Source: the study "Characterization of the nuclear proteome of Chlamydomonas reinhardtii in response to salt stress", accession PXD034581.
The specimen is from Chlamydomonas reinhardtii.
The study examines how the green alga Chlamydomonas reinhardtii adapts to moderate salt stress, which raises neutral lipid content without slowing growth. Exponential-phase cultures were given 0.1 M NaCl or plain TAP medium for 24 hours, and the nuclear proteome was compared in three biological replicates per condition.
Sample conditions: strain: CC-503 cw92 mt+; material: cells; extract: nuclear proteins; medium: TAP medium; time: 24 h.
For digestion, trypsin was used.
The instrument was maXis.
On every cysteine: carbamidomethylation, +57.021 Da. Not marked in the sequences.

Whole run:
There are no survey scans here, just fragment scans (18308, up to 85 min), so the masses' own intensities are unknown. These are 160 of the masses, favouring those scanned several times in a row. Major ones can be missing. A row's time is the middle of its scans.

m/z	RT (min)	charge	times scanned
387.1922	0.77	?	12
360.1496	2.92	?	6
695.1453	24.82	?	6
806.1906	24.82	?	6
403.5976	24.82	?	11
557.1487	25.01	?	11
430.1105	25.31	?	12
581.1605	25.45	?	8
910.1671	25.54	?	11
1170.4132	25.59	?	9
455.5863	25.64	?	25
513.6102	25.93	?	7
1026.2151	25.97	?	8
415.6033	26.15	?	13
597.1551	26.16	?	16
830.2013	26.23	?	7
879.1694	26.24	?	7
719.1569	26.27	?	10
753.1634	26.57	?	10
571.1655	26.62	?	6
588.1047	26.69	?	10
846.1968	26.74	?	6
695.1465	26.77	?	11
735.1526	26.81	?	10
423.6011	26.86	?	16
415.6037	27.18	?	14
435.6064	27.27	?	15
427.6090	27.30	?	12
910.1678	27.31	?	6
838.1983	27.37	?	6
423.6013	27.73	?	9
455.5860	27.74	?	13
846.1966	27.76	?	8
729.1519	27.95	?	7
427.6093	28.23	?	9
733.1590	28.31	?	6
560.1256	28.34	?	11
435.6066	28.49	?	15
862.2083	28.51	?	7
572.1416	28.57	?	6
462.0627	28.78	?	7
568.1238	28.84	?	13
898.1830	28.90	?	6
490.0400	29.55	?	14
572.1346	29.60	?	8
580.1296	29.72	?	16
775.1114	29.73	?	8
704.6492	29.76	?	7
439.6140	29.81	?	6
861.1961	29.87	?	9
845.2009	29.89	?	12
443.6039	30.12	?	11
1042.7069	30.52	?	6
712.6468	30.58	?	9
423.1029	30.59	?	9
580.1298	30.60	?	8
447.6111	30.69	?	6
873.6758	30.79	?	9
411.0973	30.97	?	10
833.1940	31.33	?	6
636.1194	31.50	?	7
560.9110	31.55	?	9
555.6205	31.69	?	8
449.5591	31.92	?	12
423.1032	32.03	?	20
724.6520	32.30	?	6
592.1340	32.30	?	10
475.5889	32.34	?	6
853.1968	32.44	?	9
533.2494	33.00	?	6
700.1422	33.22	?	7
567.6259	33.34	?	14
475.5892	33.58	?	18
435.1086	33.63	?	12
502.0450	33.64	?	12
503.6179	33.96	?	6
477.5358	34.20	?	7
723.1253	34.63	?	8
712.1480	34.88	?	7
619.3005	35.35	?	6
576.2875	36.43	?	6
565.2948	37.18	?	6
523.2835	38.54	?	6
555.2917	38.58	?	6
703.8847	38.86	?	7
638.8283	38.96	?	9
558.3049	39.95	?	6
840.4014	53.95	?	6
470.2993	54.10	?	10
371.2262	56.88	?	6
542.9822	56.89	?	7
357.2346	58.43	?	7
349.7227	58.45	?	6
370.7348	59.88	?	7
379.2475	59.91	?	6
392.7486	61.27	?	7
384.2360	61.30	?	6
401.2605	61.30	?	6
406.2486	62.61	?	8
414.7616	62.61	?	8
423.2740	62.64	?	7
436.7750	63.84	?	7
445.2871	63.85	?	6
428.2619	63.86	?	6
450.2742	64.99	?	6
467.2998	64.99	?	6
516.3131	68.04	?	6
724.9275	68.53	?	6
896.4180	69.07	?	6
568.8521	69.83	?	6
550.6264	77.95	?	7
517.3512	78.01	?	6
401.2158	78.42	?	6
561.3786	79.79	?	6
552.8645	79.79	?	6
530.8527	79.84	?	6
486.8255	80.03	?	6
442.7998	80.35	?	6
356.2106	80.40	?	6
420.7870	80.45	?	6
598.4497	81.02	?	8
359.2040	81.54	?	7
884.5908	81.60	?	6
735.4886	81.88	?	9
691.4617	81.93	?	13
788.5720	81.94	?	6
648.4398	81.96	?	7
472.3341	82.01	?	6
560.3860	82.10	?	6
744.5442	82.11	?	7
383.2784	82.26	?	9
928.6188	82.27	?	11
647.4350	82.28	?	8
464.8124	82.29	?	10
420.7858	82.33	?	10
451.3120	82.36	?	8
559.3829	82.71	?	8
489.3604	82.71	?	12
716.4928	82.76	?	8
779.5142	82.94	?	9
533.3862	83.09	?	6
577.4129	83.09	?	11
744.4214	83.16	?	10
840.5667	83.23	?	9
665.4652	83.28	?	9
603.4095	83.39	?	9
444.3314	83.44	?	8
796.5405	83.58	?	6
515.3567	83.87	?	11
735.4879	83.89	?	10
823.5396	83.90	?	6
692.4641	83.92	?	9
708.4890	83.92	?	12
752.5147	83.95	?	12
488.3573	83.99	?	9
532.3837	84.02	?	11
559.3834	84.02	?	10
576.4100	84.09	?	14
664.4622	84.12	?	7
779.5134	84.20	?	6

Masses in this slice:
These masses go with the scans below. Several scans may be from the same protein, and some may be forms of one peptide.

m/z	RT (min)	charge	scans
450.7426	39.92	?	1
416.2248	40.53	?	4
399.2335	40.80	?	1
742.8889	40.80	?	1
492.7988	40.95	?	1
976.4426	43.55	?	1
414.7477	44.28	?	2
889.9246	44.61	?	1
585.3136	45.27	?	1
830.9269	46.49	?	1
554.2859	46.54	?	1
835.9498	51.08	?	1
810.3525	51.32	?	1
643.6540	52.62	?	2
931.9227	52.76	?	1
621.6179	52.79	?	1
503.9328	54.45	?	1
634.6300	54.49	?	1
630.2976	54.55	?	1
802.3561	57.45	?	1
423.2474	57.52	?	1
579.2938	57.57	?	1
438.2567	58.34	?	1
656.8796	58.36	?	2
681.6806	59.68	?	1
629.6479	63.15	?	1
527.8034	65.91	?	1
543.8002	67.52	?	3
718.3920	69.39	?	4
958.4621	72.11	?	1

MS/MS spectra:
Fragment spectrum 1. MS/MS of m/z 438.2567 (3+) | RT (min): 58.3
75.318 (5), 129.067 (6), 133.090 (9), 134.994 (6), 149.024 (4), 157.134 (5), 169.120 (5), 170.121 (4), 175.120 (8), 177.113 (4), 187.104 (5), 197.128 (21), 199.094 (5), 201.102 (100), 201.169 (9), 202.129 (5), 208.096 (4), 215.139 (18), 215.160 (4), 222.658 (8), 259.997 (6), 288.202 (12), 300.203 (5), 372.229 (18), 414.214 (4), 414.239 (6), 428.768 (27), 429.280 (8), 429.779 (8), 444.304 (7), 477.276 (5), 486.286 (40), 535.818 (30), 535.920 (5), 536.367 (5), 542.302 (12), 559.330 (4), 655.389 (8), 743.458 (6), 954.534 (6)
Ions assigned: 175.12: y1 | 215.14: a2 | 222.66: y3^2 | 288.20: y2 | 372.23: y6^2 | 428.77: y7^2 | 444.30: y3 | 477.28: y8-H2O^2 | 486.29: y8^2 | 535.82: y9^2 | 542.30: y4-NH3 | 559.33: y4 | 655.39: y5-NH3 | 743.46: y6 | 954.53: y8-NH3
Call: EIVDLALDRIR (prob. 0.99)
Source protein: Tubulin alpha-1 chain (TUBA1, P09204) (or a close relative)

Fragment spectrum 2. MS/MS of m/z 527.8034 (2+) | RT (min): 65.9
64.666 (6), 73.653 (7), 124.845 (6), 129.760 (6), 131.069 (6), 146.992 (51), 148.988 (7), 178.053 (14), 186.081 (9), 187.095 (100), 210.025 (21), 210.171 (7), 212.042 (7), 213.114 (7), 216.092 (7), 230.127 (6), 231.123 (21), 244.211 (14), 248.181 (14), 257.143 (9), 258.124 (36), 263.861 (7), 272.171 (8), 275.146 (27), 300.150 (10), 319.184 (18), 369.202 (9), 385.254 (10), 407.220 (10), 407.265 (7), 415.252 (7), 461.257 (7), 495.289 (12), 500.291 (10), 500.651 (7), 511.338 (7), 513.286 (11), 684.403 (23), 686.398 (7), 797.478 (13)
Ions assigned: 230.13: a2 | 258.12: b2 | 272.17: y2 | 385.25: y3 | 500.29: y4 | 684.40: y6 | 797.48: y7
Call: AWIALDLPR (prob. 0.99)
Source protein: Bms1-type G domain-containing protein (CHLRE_10g445600v5, A0A2K3DAU6)

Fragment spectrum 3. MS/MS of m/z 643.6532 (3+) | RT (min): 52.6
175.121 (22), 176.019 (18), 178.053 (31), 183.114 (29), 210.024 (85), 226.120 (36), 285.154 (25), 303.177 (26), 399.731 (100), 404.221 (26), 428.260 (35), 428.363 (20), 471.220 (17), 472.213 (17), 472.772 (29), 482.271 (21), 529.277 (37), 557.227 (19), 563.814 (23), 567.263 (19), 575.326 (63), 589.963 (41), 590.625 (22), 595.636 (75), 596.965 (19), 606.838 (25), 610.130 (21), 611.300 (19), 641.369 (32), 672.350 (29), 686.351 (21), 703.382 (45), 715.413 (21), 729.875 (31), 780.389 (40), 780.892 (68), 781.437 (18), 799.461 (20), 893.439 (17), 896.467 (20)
Ions assigned: 175.12: y1 | 303.18: y2 | 399.73: y6^2 | 471.22: b5 | 482.27: int DLRP | 529.28: y4 | 595.64: y15^3 | 606.84: y10^2 | 672.35: y11^2 | 729.88: y12^2 | 780.39: y13^2 | 780.89: y13^2+i | 781.44: y6-NH3 | 896.47: y7-NH3
Call: GSPQTDMSLVDLRPEQR (prob. 0.99)
Source protein: Uncharacterized protein (CHLRE_11g467561v5, A8JF23)

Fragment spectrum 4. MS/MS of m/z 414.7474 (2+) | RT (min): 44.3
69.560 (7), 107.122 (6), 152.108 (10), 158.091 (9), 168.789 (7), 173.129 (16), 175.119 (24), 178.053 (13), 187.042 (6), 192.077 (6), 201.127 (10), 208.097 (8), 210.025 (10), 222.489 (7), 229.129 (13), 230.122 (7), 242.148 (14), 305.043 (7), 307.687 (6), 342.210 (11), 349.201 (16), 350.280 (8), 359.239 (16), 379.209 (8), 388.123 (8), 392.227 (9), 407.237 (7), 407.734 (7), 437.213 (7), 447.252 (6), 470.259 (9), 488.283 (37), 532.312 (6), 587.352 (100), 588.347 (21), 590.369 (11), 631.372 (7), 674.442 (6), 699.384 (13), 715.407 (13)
Ions assigned: 158.09: y1-NH3 | 175.12: y1 | 229.13: y2-NH3 | 242.15: b2 | 342.21: y3-NH3 | 349.20: y6-H2O^2 | 359.24: y3 | 470.26: b4 | 488.28: y4 | 587.35: y5 | 715.41: y6
Call: LQVEIAR (prob. 0.99)
Source protein: RRM domain-containing protein (CHLRE_13g602850v5, A0A2K3D171)

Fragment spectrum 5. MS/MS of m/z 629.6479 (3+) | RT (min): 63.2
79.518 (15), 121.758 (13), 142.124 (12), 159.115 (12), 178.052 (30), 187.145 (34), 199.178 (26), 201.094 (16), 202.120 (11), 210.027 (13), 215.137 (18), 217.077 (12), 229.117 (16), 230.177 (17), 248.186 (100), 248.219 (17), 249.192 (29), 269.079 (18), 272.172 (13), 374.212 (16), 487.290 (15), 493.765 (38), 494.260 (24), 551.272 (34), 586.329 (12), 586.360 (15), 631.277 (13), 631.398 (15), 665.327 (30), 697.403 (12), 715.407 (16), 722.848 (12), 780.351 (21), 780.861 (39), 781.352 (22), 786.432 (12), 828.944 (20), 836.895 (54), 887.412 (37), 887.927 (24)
Ions assigned: 187.15: a2 | 215.14: b2 | 272.17: y2 | 493.77: y8^2 | 551.27: y9^2 | 665.33: y11^2 | 722.85: y12^2 | 780.35: y13^2 | 836.90: y14^2 | 887.41: y15^2
Call: LTLDDLDDSWDRGIPR (prob. 0.90)
Source protein: MPN domain-containing protein (CHLRE_01g016050v5, A0A2K3E5Q8)

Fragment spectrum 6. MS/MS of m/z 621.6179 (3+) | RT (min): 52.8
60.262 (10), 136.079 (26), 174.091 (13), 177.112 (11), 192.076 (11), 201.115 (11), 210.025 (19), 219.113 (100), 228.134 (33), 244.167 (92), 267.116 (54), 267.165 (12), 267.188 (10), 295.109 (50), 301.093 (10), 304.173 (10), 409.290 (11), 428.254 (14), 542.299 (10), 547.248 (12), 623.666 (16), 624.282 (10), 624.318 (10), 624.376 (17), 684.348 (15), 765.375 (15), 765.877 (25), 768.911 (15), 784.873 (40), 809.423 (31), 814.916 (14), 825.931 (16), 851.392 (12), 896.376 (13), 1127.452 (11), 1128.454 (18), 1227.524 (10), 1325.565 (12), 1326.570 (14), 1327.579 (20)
Ions assigned: 244.17: y2 | 267.12: a2 | 295.11: b2 | 784.87: y13^2
Call: YMACCLMYRGDVVPK (prob. 0.60)
Source protein: Tubulin alpha-1 chain (TUBA1, P09204) (or a close relative), if the peptide is right

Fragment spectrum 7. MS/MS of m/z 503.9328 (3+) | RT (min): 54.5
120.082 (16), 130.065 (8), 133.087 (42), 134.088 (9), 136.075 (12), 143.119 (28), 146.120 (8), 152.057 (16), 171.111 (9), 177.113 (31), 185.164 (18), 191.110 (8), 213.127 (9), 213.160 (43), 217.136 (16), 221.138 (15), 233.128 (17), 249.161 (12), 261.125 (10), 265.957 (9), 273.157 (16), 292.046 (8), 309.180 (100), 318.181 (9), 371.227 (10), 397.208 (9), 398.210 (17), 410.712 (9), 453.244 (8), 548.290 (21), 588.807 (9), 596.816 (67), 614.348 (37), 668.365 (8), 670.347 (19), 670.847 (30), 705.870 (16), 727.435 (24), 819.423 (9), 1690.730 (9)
Ions assigned: 120.08: F immonium | 136.08: Y immonium | 143.12: a2 | 171.11: b2 | 318.18: b3 | 398.21: y9^3 | 548.29: y8^2 | 596.82: y9^2 | 670.35: y10^2 | 670.85: y10^2+i | 705.87: y11^2 | 819.42: y6
Call: VAFPYLYNNRPR (prob. 0.90)
Source protein: MPN domain-containing protein (CHLRE_01g016050v5, A0A2K3E5Q8)

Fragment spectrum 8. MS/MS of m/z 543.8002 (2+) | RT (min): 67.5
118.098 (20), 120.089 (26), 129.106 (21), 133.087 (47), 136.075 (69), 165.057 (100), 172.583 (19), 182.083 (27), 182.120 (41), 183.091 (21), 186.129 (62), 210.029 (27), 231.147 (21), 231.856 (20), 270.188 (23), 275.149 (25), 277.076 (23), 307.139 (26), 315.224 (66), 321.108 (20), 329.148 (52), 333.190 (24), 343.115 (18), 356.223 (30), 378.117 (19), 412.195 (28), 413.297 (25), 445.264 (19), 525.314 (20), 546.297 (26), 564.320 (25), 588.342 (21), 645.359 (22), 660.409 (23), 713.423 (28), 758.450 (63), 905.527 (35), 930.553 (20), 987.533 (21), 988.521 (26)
Ions assigned: 136.08: Y immonium | 182.08: y1 | 329.15: y2 | 758.45: b8 | 905.53: b9 | 987.53: y9
Call: VGGKVLGFFY (prob. 0.90)
Source protein: Uncharacterized protein (CHLRE_05g234637v5, A8JE07)

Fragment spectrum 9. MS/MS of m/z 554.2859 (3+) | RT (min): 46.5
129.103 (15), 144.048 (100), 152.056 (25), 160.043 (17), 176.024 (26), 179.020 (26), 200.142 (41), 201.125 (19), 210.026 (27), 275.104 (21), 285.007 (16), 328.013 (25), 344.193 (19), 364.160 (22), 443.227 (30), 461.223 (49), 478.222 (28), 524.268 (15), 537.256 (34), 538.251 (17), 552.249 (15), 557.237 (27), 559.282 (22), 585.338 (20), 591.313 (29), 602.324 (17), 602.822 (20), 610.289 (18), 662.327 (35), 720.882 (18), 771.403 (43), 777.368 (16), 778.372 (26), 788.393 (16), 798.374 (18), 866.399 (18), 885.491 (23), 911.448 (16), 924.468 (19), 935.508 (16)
Ions assigned: 200.14: b2 | 478.22: y4 | 585.34: b6 | 591.31: y5 | 777.37: y7
Call: AKTGNLEAVDALDTSR (prob. 0.75)
Source protein: Bms1-type G domain-containing protein (CHLRE_10g445600v5, A0A2K3DAU6), if the peptide is right

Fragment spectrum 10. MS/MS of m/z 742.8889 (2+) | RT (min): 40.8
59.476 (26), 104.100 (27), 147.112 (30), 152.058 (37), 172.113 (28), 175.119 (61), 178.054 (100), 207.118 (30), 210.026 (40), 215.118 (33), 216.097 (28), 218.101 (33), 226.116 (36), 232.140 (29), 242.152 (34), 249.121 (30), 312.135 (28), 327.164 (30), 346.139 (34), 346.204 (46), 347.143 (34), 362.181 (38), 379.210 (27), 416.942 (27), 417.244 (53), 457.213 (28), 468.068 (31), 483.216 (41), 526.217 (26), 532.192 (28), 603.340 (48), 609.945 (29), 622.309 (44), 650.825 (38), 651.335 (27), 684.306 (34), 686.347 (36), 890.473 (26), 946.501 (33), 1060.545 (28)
Ions assigned: 147.11: y1 | 226.12: int AGP | 242.15: b3 | 346.20: y3 | 417.24: y4 | 603.34: y6 | 622.31: y14^2 | 650.83: y15^2 | 686.35: y16^2
Call: LAGPSGGGDAVSVAAQK (prob. 0.90)
Source protein: Bms1-type G domain-containing protein (CHLRE_10g445600v5, A0A2K3DAU6)

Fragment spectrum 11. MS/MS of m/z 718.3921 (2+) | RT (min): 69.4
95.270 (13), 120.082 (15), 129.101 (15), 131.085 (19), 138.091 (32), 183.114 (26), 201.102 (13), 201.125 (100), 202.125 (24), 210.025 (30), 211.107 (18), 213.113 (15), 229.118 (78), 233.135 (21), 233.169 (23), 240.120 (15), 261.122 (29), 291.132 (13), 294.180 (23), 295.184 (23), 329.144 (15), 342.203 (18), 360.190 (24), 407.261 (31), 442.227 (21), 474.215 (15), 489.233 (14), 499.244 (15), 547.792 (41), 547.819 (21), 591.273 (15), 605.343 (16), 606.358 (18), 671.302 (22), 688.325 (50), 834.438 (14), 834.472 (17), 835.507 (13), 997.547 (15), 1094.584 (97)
Ions assigned: 120.08: F immonium | 129.10: y1-H2O | 201.13: a2 | 211.11: b2-H2O | 229.12: b2 | 261.12: int PY | 294.18: y2 | 329.14: int EQA | 342.20: b3 | 360.19: int PYV | 407.26: y3 | 442.23: int EQAL | 489.23: int PYVE | 547.79: y9^2 | 606.36: y5 | 688.33: int PYVEQA | 834.47: y7 | 997.55: y8 | 1094.58: y9
Call: EVLPYVEQALFK (prob. 0.99)
Source protein: Uncharacterized protein (CHLRE_07g352850v5, A8IUC3)

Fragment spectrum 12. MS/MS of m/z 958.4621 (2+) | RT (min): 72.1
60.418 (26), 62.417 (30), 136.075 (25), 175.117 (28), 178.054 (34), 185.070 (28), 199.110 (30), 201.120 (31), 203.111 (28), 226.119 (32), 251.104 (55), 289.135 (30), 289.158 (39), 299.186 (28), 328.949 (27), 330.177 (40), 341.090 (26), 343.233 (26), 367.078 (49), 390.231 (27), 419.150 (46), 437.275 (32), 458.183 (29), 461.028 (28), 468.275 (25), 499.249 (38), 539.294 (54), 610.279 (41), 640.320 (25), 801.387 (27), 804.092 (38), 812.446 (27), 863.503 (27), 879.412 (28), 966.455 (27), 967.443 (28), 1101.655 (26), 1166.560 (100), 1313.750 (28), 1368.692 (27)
Ions assigned: 136.08: Y immonium | 175.12: y1 | 251.10: a2 | 419.15: b4-H2O | 610.28: y4 | 640.32: y10^2 | 966.46: y7 | 1166.56: y9
Call: DYTGLSLSILQDCFQR (prob. 0.90)
Source protein: BAR domain-containing protein (CHLRE_16g653450v5, A0A2K3CT21)

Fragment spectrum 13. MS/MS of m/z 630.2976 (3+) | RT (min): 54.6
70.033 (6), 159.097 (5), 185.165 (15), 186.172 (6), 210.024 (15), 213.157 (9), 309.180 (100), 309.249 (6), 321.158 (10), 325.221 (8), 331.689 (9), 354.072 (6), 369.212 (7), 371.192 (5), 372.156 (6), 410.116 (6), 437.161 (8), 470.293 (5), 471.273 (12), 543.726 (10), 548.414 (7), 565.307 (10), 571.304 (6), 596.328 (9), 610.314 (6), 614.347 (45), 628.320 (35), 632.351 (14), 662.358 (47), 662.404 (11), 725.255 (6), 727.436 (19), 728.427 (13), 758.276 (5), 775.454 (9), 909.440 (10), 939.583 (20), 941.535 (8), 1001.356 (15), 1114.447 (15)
Ions assigned: 321.16: y2-NH3 | 331.69: y5^2 | 437.16: b8^2 | 565.31: y4 | 662.36: y5 | 758.28: b7 | 775.45: y6 | 909.44: y15^2 | 1001.36: b9 | 1114.45: b10
Call: AGM[+15.9949]SHEEDQLIPNLYR (prob. 0.85)
Source protein: MPN domain-containing protein (CHLRE_01g016050v5, A0A2K3E5Q8)

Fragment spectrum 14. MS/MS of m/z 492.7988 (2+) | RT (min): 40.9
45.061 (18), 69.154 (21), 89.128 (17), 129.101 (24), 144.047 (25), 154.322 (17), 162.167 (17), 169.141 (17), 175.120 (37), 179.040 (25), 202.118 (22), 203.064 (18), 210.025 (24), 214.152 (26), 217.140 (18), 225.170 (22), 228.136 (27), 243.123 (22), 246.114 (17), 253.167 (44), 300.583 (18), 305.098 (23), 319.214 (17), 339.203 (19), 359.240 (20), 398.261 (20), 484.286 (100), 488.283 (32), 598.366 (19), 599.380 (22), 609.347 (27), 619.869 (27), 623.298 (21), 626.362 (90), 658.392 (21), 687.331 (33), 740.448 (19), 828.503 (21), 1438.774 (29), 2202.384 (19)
Against scan 4, the neutral mass is about 156.10 Da heavier. Recurring here: that scan's y1, y3 and y4. Shifted by that mass: scan 4's b4 to 626.36 (b5 here).
Ions assigned: 175.12: y1 | 253.17: b2-NH3 | 359.24: y3 | 484.29: parent-NH3^2 | 488.28: y4 | 598.37: a5 | 626.36: b5
Call: RLQVEIAR (prob. 0.75)
Source protein: RRM domain-containing protein (CHLRE_13g602850v5, A0A2K3D171), if the peptide is right

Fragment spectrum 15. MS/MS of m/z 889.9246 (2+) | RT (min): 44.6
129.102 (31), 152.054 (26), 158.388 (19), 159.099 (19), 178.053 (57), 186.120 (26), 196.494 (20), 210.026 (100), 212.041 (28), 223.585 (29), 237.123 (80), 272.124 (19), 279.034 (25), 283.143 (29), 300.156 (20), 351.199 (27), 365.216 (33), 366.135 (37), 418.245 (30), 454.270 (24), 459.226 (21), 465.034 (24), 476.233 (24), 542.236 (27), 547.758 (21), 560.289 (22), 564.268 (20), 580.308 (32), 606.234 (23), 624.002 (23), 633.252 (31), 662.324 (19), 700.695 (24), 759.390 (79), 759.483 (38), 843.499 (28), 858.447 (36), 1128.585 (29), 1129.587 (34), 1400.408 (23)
Ions assigned: 129.10: y1-H2O | 237.12: a2 | 476.23: y4 | 633.25: b6-H2O | 662.32: y6 | 759.39: y7 | 858.45: y8 | 1128.59: y11 | 1129.59: y11+i
Call: TYEEGANGVVPVSEEAK (prob. 0.90)
Source protein: BAR domain-containing protein (CHLRE_16g653450v5, A0A2K3CT21)

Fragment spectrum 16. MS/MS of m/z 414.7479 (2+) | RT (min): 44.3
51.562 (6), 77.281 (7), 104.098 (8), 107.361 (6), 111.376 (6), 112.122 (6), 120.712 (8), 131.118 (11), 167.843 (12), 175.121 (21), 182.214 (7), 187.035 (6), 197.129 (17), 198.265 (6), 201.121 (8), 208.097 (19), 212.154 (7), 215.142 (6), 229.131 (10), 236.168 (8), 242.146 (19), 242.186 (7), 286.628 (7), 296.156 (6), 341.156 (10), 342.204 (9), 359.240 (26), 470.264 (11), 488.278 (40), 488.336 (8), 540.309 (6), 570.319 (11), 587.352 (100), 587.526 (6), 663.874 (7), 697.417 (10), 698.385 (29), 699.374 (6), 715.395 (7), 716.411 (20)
The same precursor as scan 4 and at about the same time. Shared peaks include scan 4's b2, b4, y1, y3, y4 and y5.
Ions assigned: 175.12: y1 | 229.13: y2-NH3 | 242.15: b2 | 342.20: int VEI | 359.24: y3 | 470.26: b4 | 488.28: y4 | 570.32: y5-NH3 | 587.35: y5 | 698.39: y6-NH3
Call: LQVEIAR (prob. 0.90)
Source protein: RRM domain-containing protein (CHLRE_13g602850v5, A0A2K3D171)

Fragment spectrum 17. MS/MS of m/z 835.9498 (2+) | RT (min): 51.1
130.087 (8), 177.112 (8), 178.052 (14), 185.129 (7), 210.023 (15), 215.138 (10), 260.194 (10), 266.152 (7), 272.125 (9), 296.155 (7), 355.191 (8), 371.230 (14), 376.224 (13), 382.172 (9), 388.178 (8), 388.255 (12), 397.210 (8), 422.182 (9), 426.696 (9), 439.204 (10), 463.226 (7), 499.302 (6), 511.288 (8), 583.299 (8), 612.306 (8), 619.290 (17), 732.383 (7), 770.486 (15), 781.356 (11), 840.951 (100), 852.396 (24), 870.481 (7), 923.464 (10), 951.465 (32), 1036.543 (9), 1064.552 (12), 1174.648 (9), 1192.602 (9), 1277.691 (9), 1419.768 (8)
Ions assigned: 130.09: y1-NH3 | 215.14: a2 | 260.19: y2 | 296.16: b3-H2O | 371.23: y3-NH3 | 388.26: y3 | 612.31: b7-H2O | 770.49: y7
Call: ELASASAAAEPSVVQLK (prob. 0.60)
Source protein: Uncharacterized protein (CHLRE_07g347250v5, A0A2K3DL17), if the peptide is right

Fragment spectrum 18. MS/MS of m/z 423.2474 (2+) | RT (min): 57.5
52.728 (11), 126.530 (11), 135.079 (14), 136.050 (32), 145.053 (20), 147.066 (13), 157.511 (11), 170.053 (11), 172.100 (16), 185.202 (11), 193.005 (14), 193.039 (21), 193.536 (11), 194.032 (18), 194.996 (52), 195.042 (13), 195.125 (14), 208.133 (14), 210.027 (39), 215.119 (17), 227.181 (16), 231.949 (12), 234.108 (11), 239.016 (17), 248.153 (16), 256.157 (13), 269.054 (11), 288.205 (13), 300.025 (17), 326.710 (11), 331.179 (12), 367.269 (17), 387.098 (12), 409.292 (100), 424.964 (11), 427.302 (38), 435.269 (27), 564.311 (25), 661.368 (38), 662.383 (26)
Ions assigned: 288.21: y2 | 435.27: y3 | 564.31: y4 | 661.37: y5
Call: ALPEFLR (prob. 0.90)
Source protein: Deoxyribodipyrimidine photo-lyase (PHR2, Q9XHE2)

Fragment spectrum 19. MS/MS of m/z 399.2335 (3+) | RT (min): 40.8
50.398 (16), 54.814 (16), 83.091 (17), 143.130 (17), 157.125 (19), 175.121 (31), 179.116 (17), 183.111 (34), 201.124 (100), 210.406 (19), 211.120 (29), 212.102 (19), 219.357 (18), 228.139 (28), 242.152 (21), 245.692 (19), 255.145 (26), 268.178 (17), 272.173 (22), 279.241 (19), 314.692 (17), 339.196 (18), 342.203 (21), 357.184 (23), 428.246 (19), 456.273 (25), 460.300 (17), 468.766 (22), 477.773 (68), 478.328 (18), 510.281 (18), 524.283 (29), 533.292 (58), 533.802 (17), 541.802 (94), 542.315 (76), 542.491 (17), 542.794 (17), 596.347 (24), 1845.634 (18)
Ions assigned: 175.12: y1 | 242.15: b2 | 255.15: y2-NH3 | 272.17: y2 | 342.20: int VEI | 428.25: y7^2 | 468.77: y8-H2O^2 | 477.77: y8^2 | 533.29: y9-NH3^2 | 541.80: y9^2 | 542.32: y4
Call: LQVEIARNPR (prob. 0.90)
Source protein: RRM domain-containing protein (CHLRE_13g602850v5, A0A2K3D171)

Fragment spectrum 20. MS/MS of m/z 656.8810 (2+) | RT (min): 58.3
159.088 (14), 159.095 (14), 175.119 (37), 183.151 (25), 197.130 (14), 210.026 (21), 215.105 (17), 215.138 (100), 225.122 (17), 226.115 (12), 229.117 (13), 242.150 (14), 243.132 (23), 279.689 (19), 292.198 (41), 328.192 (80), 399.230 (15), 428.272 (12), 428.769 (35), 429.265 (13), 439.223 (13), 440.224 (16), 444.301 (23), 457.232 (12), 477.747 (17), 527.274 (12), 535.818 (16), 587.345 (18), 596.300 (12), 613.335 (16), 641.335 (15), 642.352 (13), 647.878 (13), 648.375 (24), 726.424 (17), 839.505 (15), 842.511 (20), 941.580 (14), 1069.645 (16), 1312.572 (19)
Same neutral mass as scan 1, at another charge and at about the same time. The peaks in common include scan 1's y1, y3, y7^2 and y9^2.
Ions assigned: 175.12: y1 | 215.14: a2 | 225.12: b2-H2O | 229.12: int DL | 243.13: b2 | 328.19: y5-NH3^2 | 428.77: y7^2 | 439.22: b4-H2O | 444.30: y3 | 457.23: b4 | 535.82: y9^2 | 647.88: parent-H2O^2 | 648.38: parent-NH3^2 | 726.42: y6-NH3 | 839.51: y7-NH3
Call: EIVDLALDRIR (prob. 0.90)
Source protein: Tubulin alpha-1 chain (TUBA1, P09204) (or a close relative)

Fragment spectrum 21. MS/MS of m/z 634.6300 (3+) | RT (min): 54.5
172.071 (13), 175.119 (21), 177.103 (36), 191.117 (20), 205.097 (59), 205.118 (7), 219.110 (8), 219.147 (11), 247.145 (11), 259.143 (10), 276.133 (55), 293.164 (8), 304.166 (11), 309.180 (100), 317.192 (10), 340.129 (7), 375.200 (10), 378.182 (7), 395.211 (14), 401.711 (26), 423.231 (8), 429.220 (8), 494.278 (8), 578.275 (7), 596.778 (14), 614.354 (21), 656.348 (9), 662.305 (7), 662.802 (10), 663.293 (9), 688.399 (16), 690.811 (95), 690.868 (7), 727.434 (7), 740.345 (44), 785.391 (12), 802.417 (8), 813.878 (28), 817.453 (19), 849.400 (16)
Ions assigned: 175.12: y1 | 177.10: a2 | 191.12: int FA-CO | 205.10: b2 | 219.11: int FA | 219.15: int FV-CO | 247.15: int FV | 276.13: b3 | 304.17: int FVG | 317.19: y3 | 375.20: int AFVG | 401.71: y7^2 | 596.78: y11^2 | 656.35: y6-NH3 | 662.31: y12^2 | 662.80: y12^2+i | 690.81: y13^2 | 740.35: y14^2 | 785.39: y7-NH3 | 802.42: y7 | 813.88: y15^2 | 849.40: y16^2
Call: GFAFVGMSSTDEAERAAR (prob. 0.99)
Source protein: RRM domain-containing protein (CHLRE_13g602850v5, A0A2K3D171)

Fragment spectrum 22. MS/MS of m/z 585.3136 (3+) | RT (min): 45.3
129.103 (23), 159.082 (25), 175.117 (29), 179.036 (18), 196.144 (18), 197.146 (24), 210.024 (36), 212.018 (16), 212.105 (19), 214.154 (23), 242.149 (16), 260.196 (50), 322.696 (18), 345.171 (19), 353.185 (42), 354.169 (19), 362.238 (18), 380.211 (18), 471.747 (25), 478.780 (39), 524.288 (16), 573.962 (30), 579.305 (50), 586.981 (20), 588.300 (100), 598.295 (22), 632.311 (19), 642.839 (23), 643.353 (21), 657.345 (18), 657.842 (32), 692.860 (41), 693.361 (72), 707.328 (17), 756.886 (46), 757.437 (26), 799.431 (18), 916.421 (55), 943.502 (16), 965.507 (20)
Ions assigned: 175.12: y1 | 214.15: a2 | 242.15: b2 | 322.70: y5^2 | 353.19: b3-NH3 | 380.21: y6^2 | 524.29: b5-H2O | 579.31: parent-H2O^3 | 598.30: y10-NH3^2 | 657.35: y11^2 | 692.86: y12^2 | 756.89: y13^2
Call: QLQATQEPVDEALRR (prob. 0.80)
Source protein: Bms1-type G domain-containing protein (CHLRE_10g445600v5, A0A2K3DAU6), if the peptide is right

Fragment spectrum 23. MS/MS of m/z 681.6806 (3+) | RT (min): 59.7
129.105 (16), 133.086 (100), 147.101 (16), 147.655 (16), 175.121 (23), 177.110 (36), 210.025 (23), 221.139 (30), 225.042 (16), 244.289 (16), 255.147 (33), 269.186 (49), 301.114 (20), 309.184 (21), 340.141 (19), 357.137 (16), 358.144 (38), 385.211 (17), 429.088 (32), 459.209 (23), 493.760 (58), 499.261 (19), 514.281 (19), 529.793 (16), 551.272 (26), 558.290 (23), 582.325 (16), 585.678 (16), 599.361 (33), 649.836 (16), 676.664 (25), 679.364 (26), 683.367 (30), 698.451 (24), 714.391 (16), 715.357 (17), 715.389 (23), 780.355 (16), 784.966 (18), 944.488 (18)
Compared with scan 5, this peptide measures about 156.10 Da heavier. The peaks in common include that scan's y8^2, y9^2 and y13^2.
Ions assigned: 175.12: y1 | 255.15: y2-NH3 | 493.76: y8^2 | 551.27: y9^2 | 582.33: b5-NH3 | 599.36: b5 | 714.39: b6 | 780.36: y13^2
Call: RLTLDDLDDSWDRGIPR (prob. 0.90)
Source protein: MPN domain-containing protein (CHLRE_01g016050v5, A0A2K3E5Q8)

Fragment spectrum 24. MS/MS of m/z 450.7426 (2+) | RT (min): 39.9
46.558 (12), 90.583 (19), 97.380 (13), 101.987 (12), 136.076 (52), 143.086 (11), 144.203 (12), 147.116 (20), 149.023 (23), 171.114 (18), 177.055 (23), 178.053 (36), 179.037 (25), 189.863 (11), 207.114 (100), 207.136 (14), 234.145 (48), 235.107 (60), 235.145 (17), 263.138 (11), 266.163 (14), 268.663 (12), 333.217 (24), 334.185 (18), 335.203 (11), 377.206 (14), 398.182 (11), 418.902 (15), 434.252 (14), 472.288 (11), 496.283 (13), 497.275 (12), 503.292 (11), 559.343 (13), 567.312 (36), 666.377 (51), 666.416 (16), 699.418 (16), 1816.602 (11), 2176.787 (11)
Ions assigned: 136.08: Y immonium | 171.11: int VA | 207.11: a2 | 234.15: y2 | 235.11: b2 | 235.15: int YV-CO | 263.14: int YV | 333.22: y3 | 496.28: y4 | 567.31: y5 | 666.38: y6
Call: AYVAYVSK (prob. 0.99)
Source protein: Deoxyribodipyrimidine photo-lyase (PHR2, Q9XHE2)

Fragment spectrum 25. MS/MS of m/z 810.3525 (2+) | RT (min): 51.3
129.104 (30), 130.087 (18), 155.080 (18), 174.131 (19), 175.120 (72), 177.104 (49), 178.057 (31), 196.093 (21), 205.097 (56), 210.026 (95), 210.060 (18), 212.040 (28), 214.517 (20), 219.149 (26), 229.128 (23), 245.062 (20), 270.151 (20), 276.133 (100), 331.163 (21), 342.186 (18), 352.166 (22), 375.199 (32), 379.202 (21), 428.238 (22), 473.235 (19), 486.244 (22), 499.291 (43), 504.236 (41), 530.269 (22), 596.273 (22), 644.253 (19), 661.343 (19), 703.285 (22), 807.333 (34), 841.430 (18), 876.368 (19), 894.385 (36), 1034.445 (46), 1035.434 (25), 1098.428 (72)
Compared with scan 21, this peptide measures about 282.18 Da lighter. The peaks in common include scan 21's b2, b3 and y1.
Ions assigned: 175.12: y1 | 177.10: a2 | 205.10: b2 | 276.13: b3 | 375.20: y3 | 504.24: y4 | 703.29: y6-NH3 | 807.33: y7 | 876.37: y8-H2O | 894.39: y8 | 1098.43: y10
Call: GFAFVGM[+15.9949]SSTDEAER (prob. 0.99)
Source protein: RRM domain-containing protein (CHLRE_13g602850v5, A0A2K3D171)

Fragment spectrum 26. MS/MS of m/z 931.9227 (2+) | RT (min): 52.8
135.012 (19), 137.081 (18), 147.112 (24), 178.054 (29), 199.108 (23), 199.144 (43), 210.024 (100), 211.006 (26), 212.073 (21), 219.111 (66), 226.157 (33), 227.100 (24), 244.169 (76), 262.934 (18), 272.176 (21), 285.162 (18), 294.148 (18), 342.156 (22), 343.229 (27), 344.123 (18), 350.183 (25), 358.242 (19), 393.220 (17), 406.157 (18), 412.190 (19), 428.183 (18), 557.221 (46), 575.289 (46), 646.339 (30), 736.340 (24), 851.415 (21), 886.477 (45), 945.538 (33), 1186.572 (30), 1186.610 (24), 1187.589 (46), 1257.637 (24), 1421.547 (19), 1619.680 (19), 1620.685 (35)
Ions assigned: 147.11: y1 | 226.16: y2-H2O | 244.17: y2 | 343.23: y3 | 1421.55: b11 | 1619.68: b13 | 1620.69: b13+i
Call: YMACCLMYRGDVVPK (prob. 0.90)
Source protein: Tubulin alpha-1 chain (TUBA1, P09204) (or a close relative)

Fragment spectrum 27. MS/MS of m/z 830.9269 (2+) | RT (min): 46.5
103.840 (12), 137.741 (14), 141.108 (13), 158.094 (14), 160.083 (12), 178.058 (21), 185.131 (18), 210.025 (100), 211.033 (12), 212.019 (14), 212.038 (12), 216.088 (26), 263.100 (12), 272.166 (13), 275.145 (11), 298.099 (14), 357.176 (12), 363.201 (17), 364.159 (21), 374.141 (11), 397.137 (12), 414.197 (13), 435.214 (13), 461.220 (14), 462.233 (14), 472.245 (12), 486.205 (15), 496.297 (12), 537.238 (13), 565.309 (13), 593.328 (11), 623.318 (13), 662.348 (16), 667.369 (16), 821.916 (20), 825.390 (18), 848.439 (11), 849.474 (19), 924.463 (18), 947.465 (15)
Ions assigned: 158.09: y1-NH3 | 363.20: y3 | 472.25: b5 | 662.35: y6 | 821.92: parent-H2O^2 | 947.47: y9
Call: AKTGNLEAVDALDTSR (prob. 0.60)
Source protein: Bms1-type G domain-containing protein (CHLRE_10g445600v5, A0A2K3DAU6), if the peptide is right

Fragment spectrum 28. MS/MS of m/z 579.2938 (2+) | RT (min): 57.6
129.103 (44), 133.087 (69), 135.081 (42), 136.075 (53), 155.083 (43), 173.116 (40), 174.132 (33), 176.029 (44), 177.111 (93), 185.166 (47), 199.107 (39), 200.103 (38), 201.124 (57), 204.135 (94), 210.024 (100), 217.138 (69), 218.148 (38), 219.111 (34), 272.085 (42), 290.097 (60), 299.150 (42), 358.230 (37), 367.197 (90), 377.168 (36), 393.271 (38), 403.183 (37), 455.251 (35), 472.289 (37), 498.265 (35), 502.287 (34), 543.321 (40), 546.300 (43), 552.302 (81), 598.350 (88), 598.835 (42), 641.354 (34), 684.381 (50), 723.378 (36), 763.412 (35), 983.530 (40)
Ions assigned: 129.10: y1-H2O | 136.08: Y immonium | 204.14: y2 | 272.09: b3-H2O | 290.10: b3 | 367.20: y3 | 403.18: b4 | 684.38: y6 | 983.53: y9
Call: SSDLAAFVYGK (prob. 0.99)
Source protein: Bms1-type G domain-containing protein (CHLRE_10g445600v5, A0A2K3DAU6)

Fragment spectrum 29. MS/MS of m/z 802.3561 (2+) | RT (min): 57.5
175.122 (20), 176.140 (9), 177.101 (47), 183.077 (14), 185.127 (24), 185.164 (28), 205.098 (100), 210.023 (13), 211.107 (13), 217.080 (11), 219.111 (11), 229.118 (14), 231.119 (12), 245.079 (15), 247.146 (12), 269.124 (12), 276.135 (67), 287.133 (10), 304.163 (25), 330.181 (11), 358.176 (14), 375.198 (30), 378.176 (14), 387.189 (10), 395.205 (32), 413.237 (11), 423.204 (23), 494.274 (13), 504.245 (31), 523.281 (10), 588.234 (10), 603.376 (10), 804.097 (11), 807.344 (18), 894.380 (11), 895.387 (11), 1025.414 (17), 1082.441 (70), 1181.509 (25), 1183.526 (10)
Against scan 25, the neutral mass is about 15.99 Da lighter. The peaks in common include scan 25's b2, b3, y1, y3, y4, y7 and y8. Shifted by that mass: that scan's y10 to 1082.44.
Ions assigned: 175.12: y1 | 177.10: a2 | 205.10: b2 | 217.08: int TD | 219.11: int FA | 245.08: int DE | 247.15: int FV | 276.14: b3 | 287.13: y2-NH3 | 304.16: y2 | 358.18: y3-NH3 | 375.20: y3 | 395.21: a4 | 423.20: b4 | 504.25: y4 | 807.34: y7 | 894.38: y8 | 895.39: y8+i | 1025.41: y9 | 1082.44: y10 | 1181.51: y11
Call: GFAFVGMSSTDEAER (prob. 0.99)
Source protein: RRM domain-containing protein (CHLRE_13g602850v5, A0A2K3D171)

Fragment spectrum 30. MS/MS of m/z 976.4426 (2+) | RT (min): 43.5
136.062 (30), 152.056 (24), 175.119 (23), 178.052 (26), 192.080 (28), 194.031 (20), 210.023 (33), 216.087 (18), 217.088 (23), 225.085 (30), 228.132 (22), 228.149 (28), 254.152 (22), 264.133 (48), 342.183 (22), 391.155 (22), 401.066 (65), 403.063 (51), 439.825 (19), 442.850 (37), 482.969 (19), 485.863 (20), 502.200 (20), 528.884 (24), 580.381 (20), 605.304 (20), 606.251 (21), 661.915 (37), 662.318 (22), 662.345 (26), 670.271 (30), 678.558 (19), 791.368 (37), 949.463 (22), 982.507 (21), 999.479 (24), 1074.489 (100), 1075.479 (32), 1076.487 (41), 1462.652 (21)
Ions assigned: 175.12: y1 | 228.13: b2 | 605.30: y5 | 662.32: y6 | 791.37: y7 | 1074.49: y10
Call: VQYTGSGGQPADEGEAMVR (prob. 0.90)
Source protein: Bms1-type G domain-containing protein (CHLRE_10g445600v5, A0A2K3DAU6)

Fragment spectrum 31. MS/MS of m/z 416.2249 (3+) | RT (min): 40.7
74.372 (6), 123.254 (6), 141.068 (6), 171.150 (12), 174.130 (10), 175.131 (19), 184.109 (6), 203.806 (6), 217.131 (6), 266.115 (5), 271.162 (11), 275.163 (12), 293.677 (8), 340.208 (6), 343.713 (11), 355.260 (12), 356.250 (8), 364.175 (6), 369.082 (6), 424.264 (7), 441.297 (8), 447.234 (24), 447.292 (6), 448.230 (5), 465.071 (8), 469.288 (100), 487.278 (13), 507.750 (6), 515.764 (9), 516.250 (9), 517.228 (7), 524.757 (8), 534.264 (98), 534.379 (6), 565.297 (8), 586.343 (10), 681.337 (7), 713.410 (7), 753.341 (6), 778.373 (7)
Ions assigned: 171.15: a2 | 275.16: b5-NH3^2 | 447.23: y4 | 469.29: b4 | 515.76: y9-H2O^2 | 516.25: y5-H2O | 517.23: y5-NH3 | 524.76: y9^2 | 534.26: y5 | 565.30: y10-H2O^2 | 681.34: y6 | 713.41: b6 | 778.37: y7
Call: VVRNPFSGQSR (prob. 0.99)
Source protein: RRM domain-containing protein (CHLRE_13g602850v5, A0A2K3D171)

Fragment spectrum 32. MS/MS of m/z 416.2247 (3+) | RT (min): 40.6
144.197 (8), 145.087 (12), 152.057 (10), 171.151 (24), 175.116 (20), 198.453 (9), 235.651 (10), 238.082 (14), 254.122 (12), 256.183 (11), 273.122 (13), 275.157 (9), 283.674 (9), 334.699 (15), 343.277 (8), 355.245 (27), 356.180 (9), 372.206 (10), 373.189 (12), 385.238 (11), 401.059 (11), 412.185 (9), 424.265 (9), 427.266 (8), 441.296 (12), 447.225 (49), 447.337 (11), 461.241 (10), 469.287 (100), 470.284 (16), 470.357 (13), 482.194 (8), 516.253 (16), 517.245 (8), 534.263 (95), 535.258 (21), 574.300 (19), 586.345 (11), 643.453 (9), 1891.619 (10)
Same precursor as scan 31 and at about the same time. The peaks in common include scan 31's b4, y4 and y5.
Ions assigned: 171.15: a2 | 175.12: y1 | 275.16: b5-NH3^2 | 283.67: b5^2 | 355.25: b3 | 441.30: a4 | 447.23: y4 | 469.29: b4 | 516.25: y5-H2O | 534.26: y5 | 574.30: y10^2
Call: VVRNPFSGQSR (prob. 0.99)
Source protein: RRM domain-containing protein (CHLRE_13g602850v5, A0A2K3D171)

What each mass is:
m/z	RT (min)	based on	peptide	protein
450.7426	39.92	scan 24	AYVAYVSK	PHR2
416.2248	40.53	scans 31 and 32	VVRNPFSGQSR	RRM domain-containing protein (A0A2K3D171)
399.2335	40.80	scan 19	LQVEIARNPR	RRM domain-containing protein (A0A2K3D171)
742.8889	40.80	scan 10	LAGPSGGGDAVSVAAQK	Bms1-type G domain-containing protein (A0A2K3DAU6)
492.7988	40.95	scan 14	RLQVEIAR (uncertain)	RRM domain-containing protein (A0A2K3D171), if the peptide is right
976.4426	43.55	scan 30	VQYTGSGGQPADEGEAMVR	Bms1-type G domain-containing protein (A0A2K3DAU6)
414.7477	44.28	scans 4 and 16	LQVEIAR	RRM domain-containing protein (A0A2K3D171)
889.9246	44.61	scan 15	TYEEGANGVVPVSEEAK	BAR domain-containing protein (A0A2K3CT21)
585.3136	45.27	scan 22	QLQATQEPVDEALRR (uncertain)	Bms1-type G domain-containing protein (A0A2K3DAU6), if the peptide is right
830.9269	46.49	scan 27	AKTGNLEAVDALDTSR (uncertain)	Bms1-type G domain-containing protein (A0A2K3DAU6), if the peptide is right
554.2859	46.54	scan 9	AKTGNLEAVDALDTSR (uncertain)	Bms1-type G domain-containing protein (A0A2K3DAU6), if the peptide is right
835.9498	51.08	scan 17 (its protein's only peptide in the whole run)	ELASASAAAEPSVVQLK (uncertain)	Uncharacterized protein (A0A2K3DL17), if the peptide is right (rests on one peptide)
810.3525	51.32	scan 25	GFAFVGM[+15.9949]SSTDEAER	RRM domain-containing protein (A0A2K3D171)
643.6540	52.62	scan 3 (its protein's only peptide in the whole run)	GSPQTDMSLVDLRPEQR	Uncharacterized protein (A8JF23) (rests on one peptide)
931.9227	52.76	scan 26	YMACCLMYRGDVVPK	TUBA1 (or a close relative)
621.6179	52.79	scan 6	YMACCLMYRGDVVPK (uncertain)	TUBA1 (or a close relative), if the peptide is right
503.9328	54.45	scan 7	VAFPYLYNNRPR	MPN domain-containing protein (A0A2K3E5Q8)
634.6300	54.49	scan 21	GFAFVGMSSTDEAERAAR	RRM domain-containing protein (A0A2K3D171)
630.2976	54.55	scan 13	AGM[+15.9949]SHEEDQLIPNLYR	MPN domain-containing protein (A0A2K3E5Q8)
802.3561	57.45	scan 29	GFAFVGMSSTDEAER	RRM domain-containing protein (A0A2K3D171)
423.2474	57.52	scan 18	ALPEFLR	PHR2
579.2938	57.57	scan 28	SSDLAAFVYGK	Bms1-type G domain-containing protein (A0A2K3DAU6)
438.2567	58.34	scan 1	EIVDLALDRIR	TUBA1 (or a close relative)
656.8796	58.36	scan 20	EIVDLALDRIR	TUBA1 (or a close relative)
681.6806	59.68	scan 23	RLTLDDLDDSWDRGIPR	MPN domain-containing protein (A0A2K3E5Q8)
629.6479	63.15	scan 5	LTLDDLDDSWDRGIPR	MPN domain-containing protein (A0A2K3E5Q8)
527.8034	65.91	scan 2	AWIALDLPR	Bms1-type G domain-containing protein (A0A2K3DAU6)
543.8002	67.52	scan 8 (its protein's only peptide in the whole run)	VGGKVLGFFY	Uncharacterized protein (A8JE07) (rests on one peptide)
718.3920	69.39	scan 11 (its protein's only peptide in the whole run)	EVLPYVEQALFK	Uncharacterized protein (A8IUC3) (rests on one peptide)
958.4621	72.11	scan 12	DYTGLSLSILQDCFQR	BAR domain-containing protein (A0A2K3CT21)

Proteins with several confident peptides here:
- Scans 1, 20 and 26: 2 peptides of Tubulin alpha-1 chain (TUBA1, P09204). These scans cover residues 113-123 and 312-326 of its 451 residues. Each could also come from a close relative. Scan 6 may belong here too.
- Scans 2, 10, 28 and 30: 4 peptides of Bms1-type G domain-containing protein (CHLRE_10g445600v5, A0A2K3DAU6). These scans cover residues 355-373, 581-591, 740-756 and 1091-1099 of its 1406 residues. Scans 9, 22 and 27 may belong here too.
- Scans 4, 16, 19, 21, 25, 29, 31 and 32: 5 peptides of RRM domain-containing protein (CHLRE_13g602850v5, A0A2K3D171). These scans cover residues 165-193 and 205-214 of its 214 residues. Scan 14 may belong here too.
- Scans 5, 7, 13 and 23: 4 peptides of MPN domain-containing protein (CHLRE_01g016050v5, A0A2K3E5Q8). These scans cover residues 372-383, 1419-1434 and 1466-1482 of its 2398 residues.
- Scans 12 and 15: 2 peptides of BAR domain-containing protein (CHLRE_16g653450v5, A0A2K3CT21). These scans cover residues 76-92 and 224-239 of its 398 residues.
- Scans 18 and 24: 2 peptides of Deoxyribodipyrimidine photo-lyase (PHR2, Q9XHE2). These scans cover residues 220-226 and 500-507 of its 612 residues.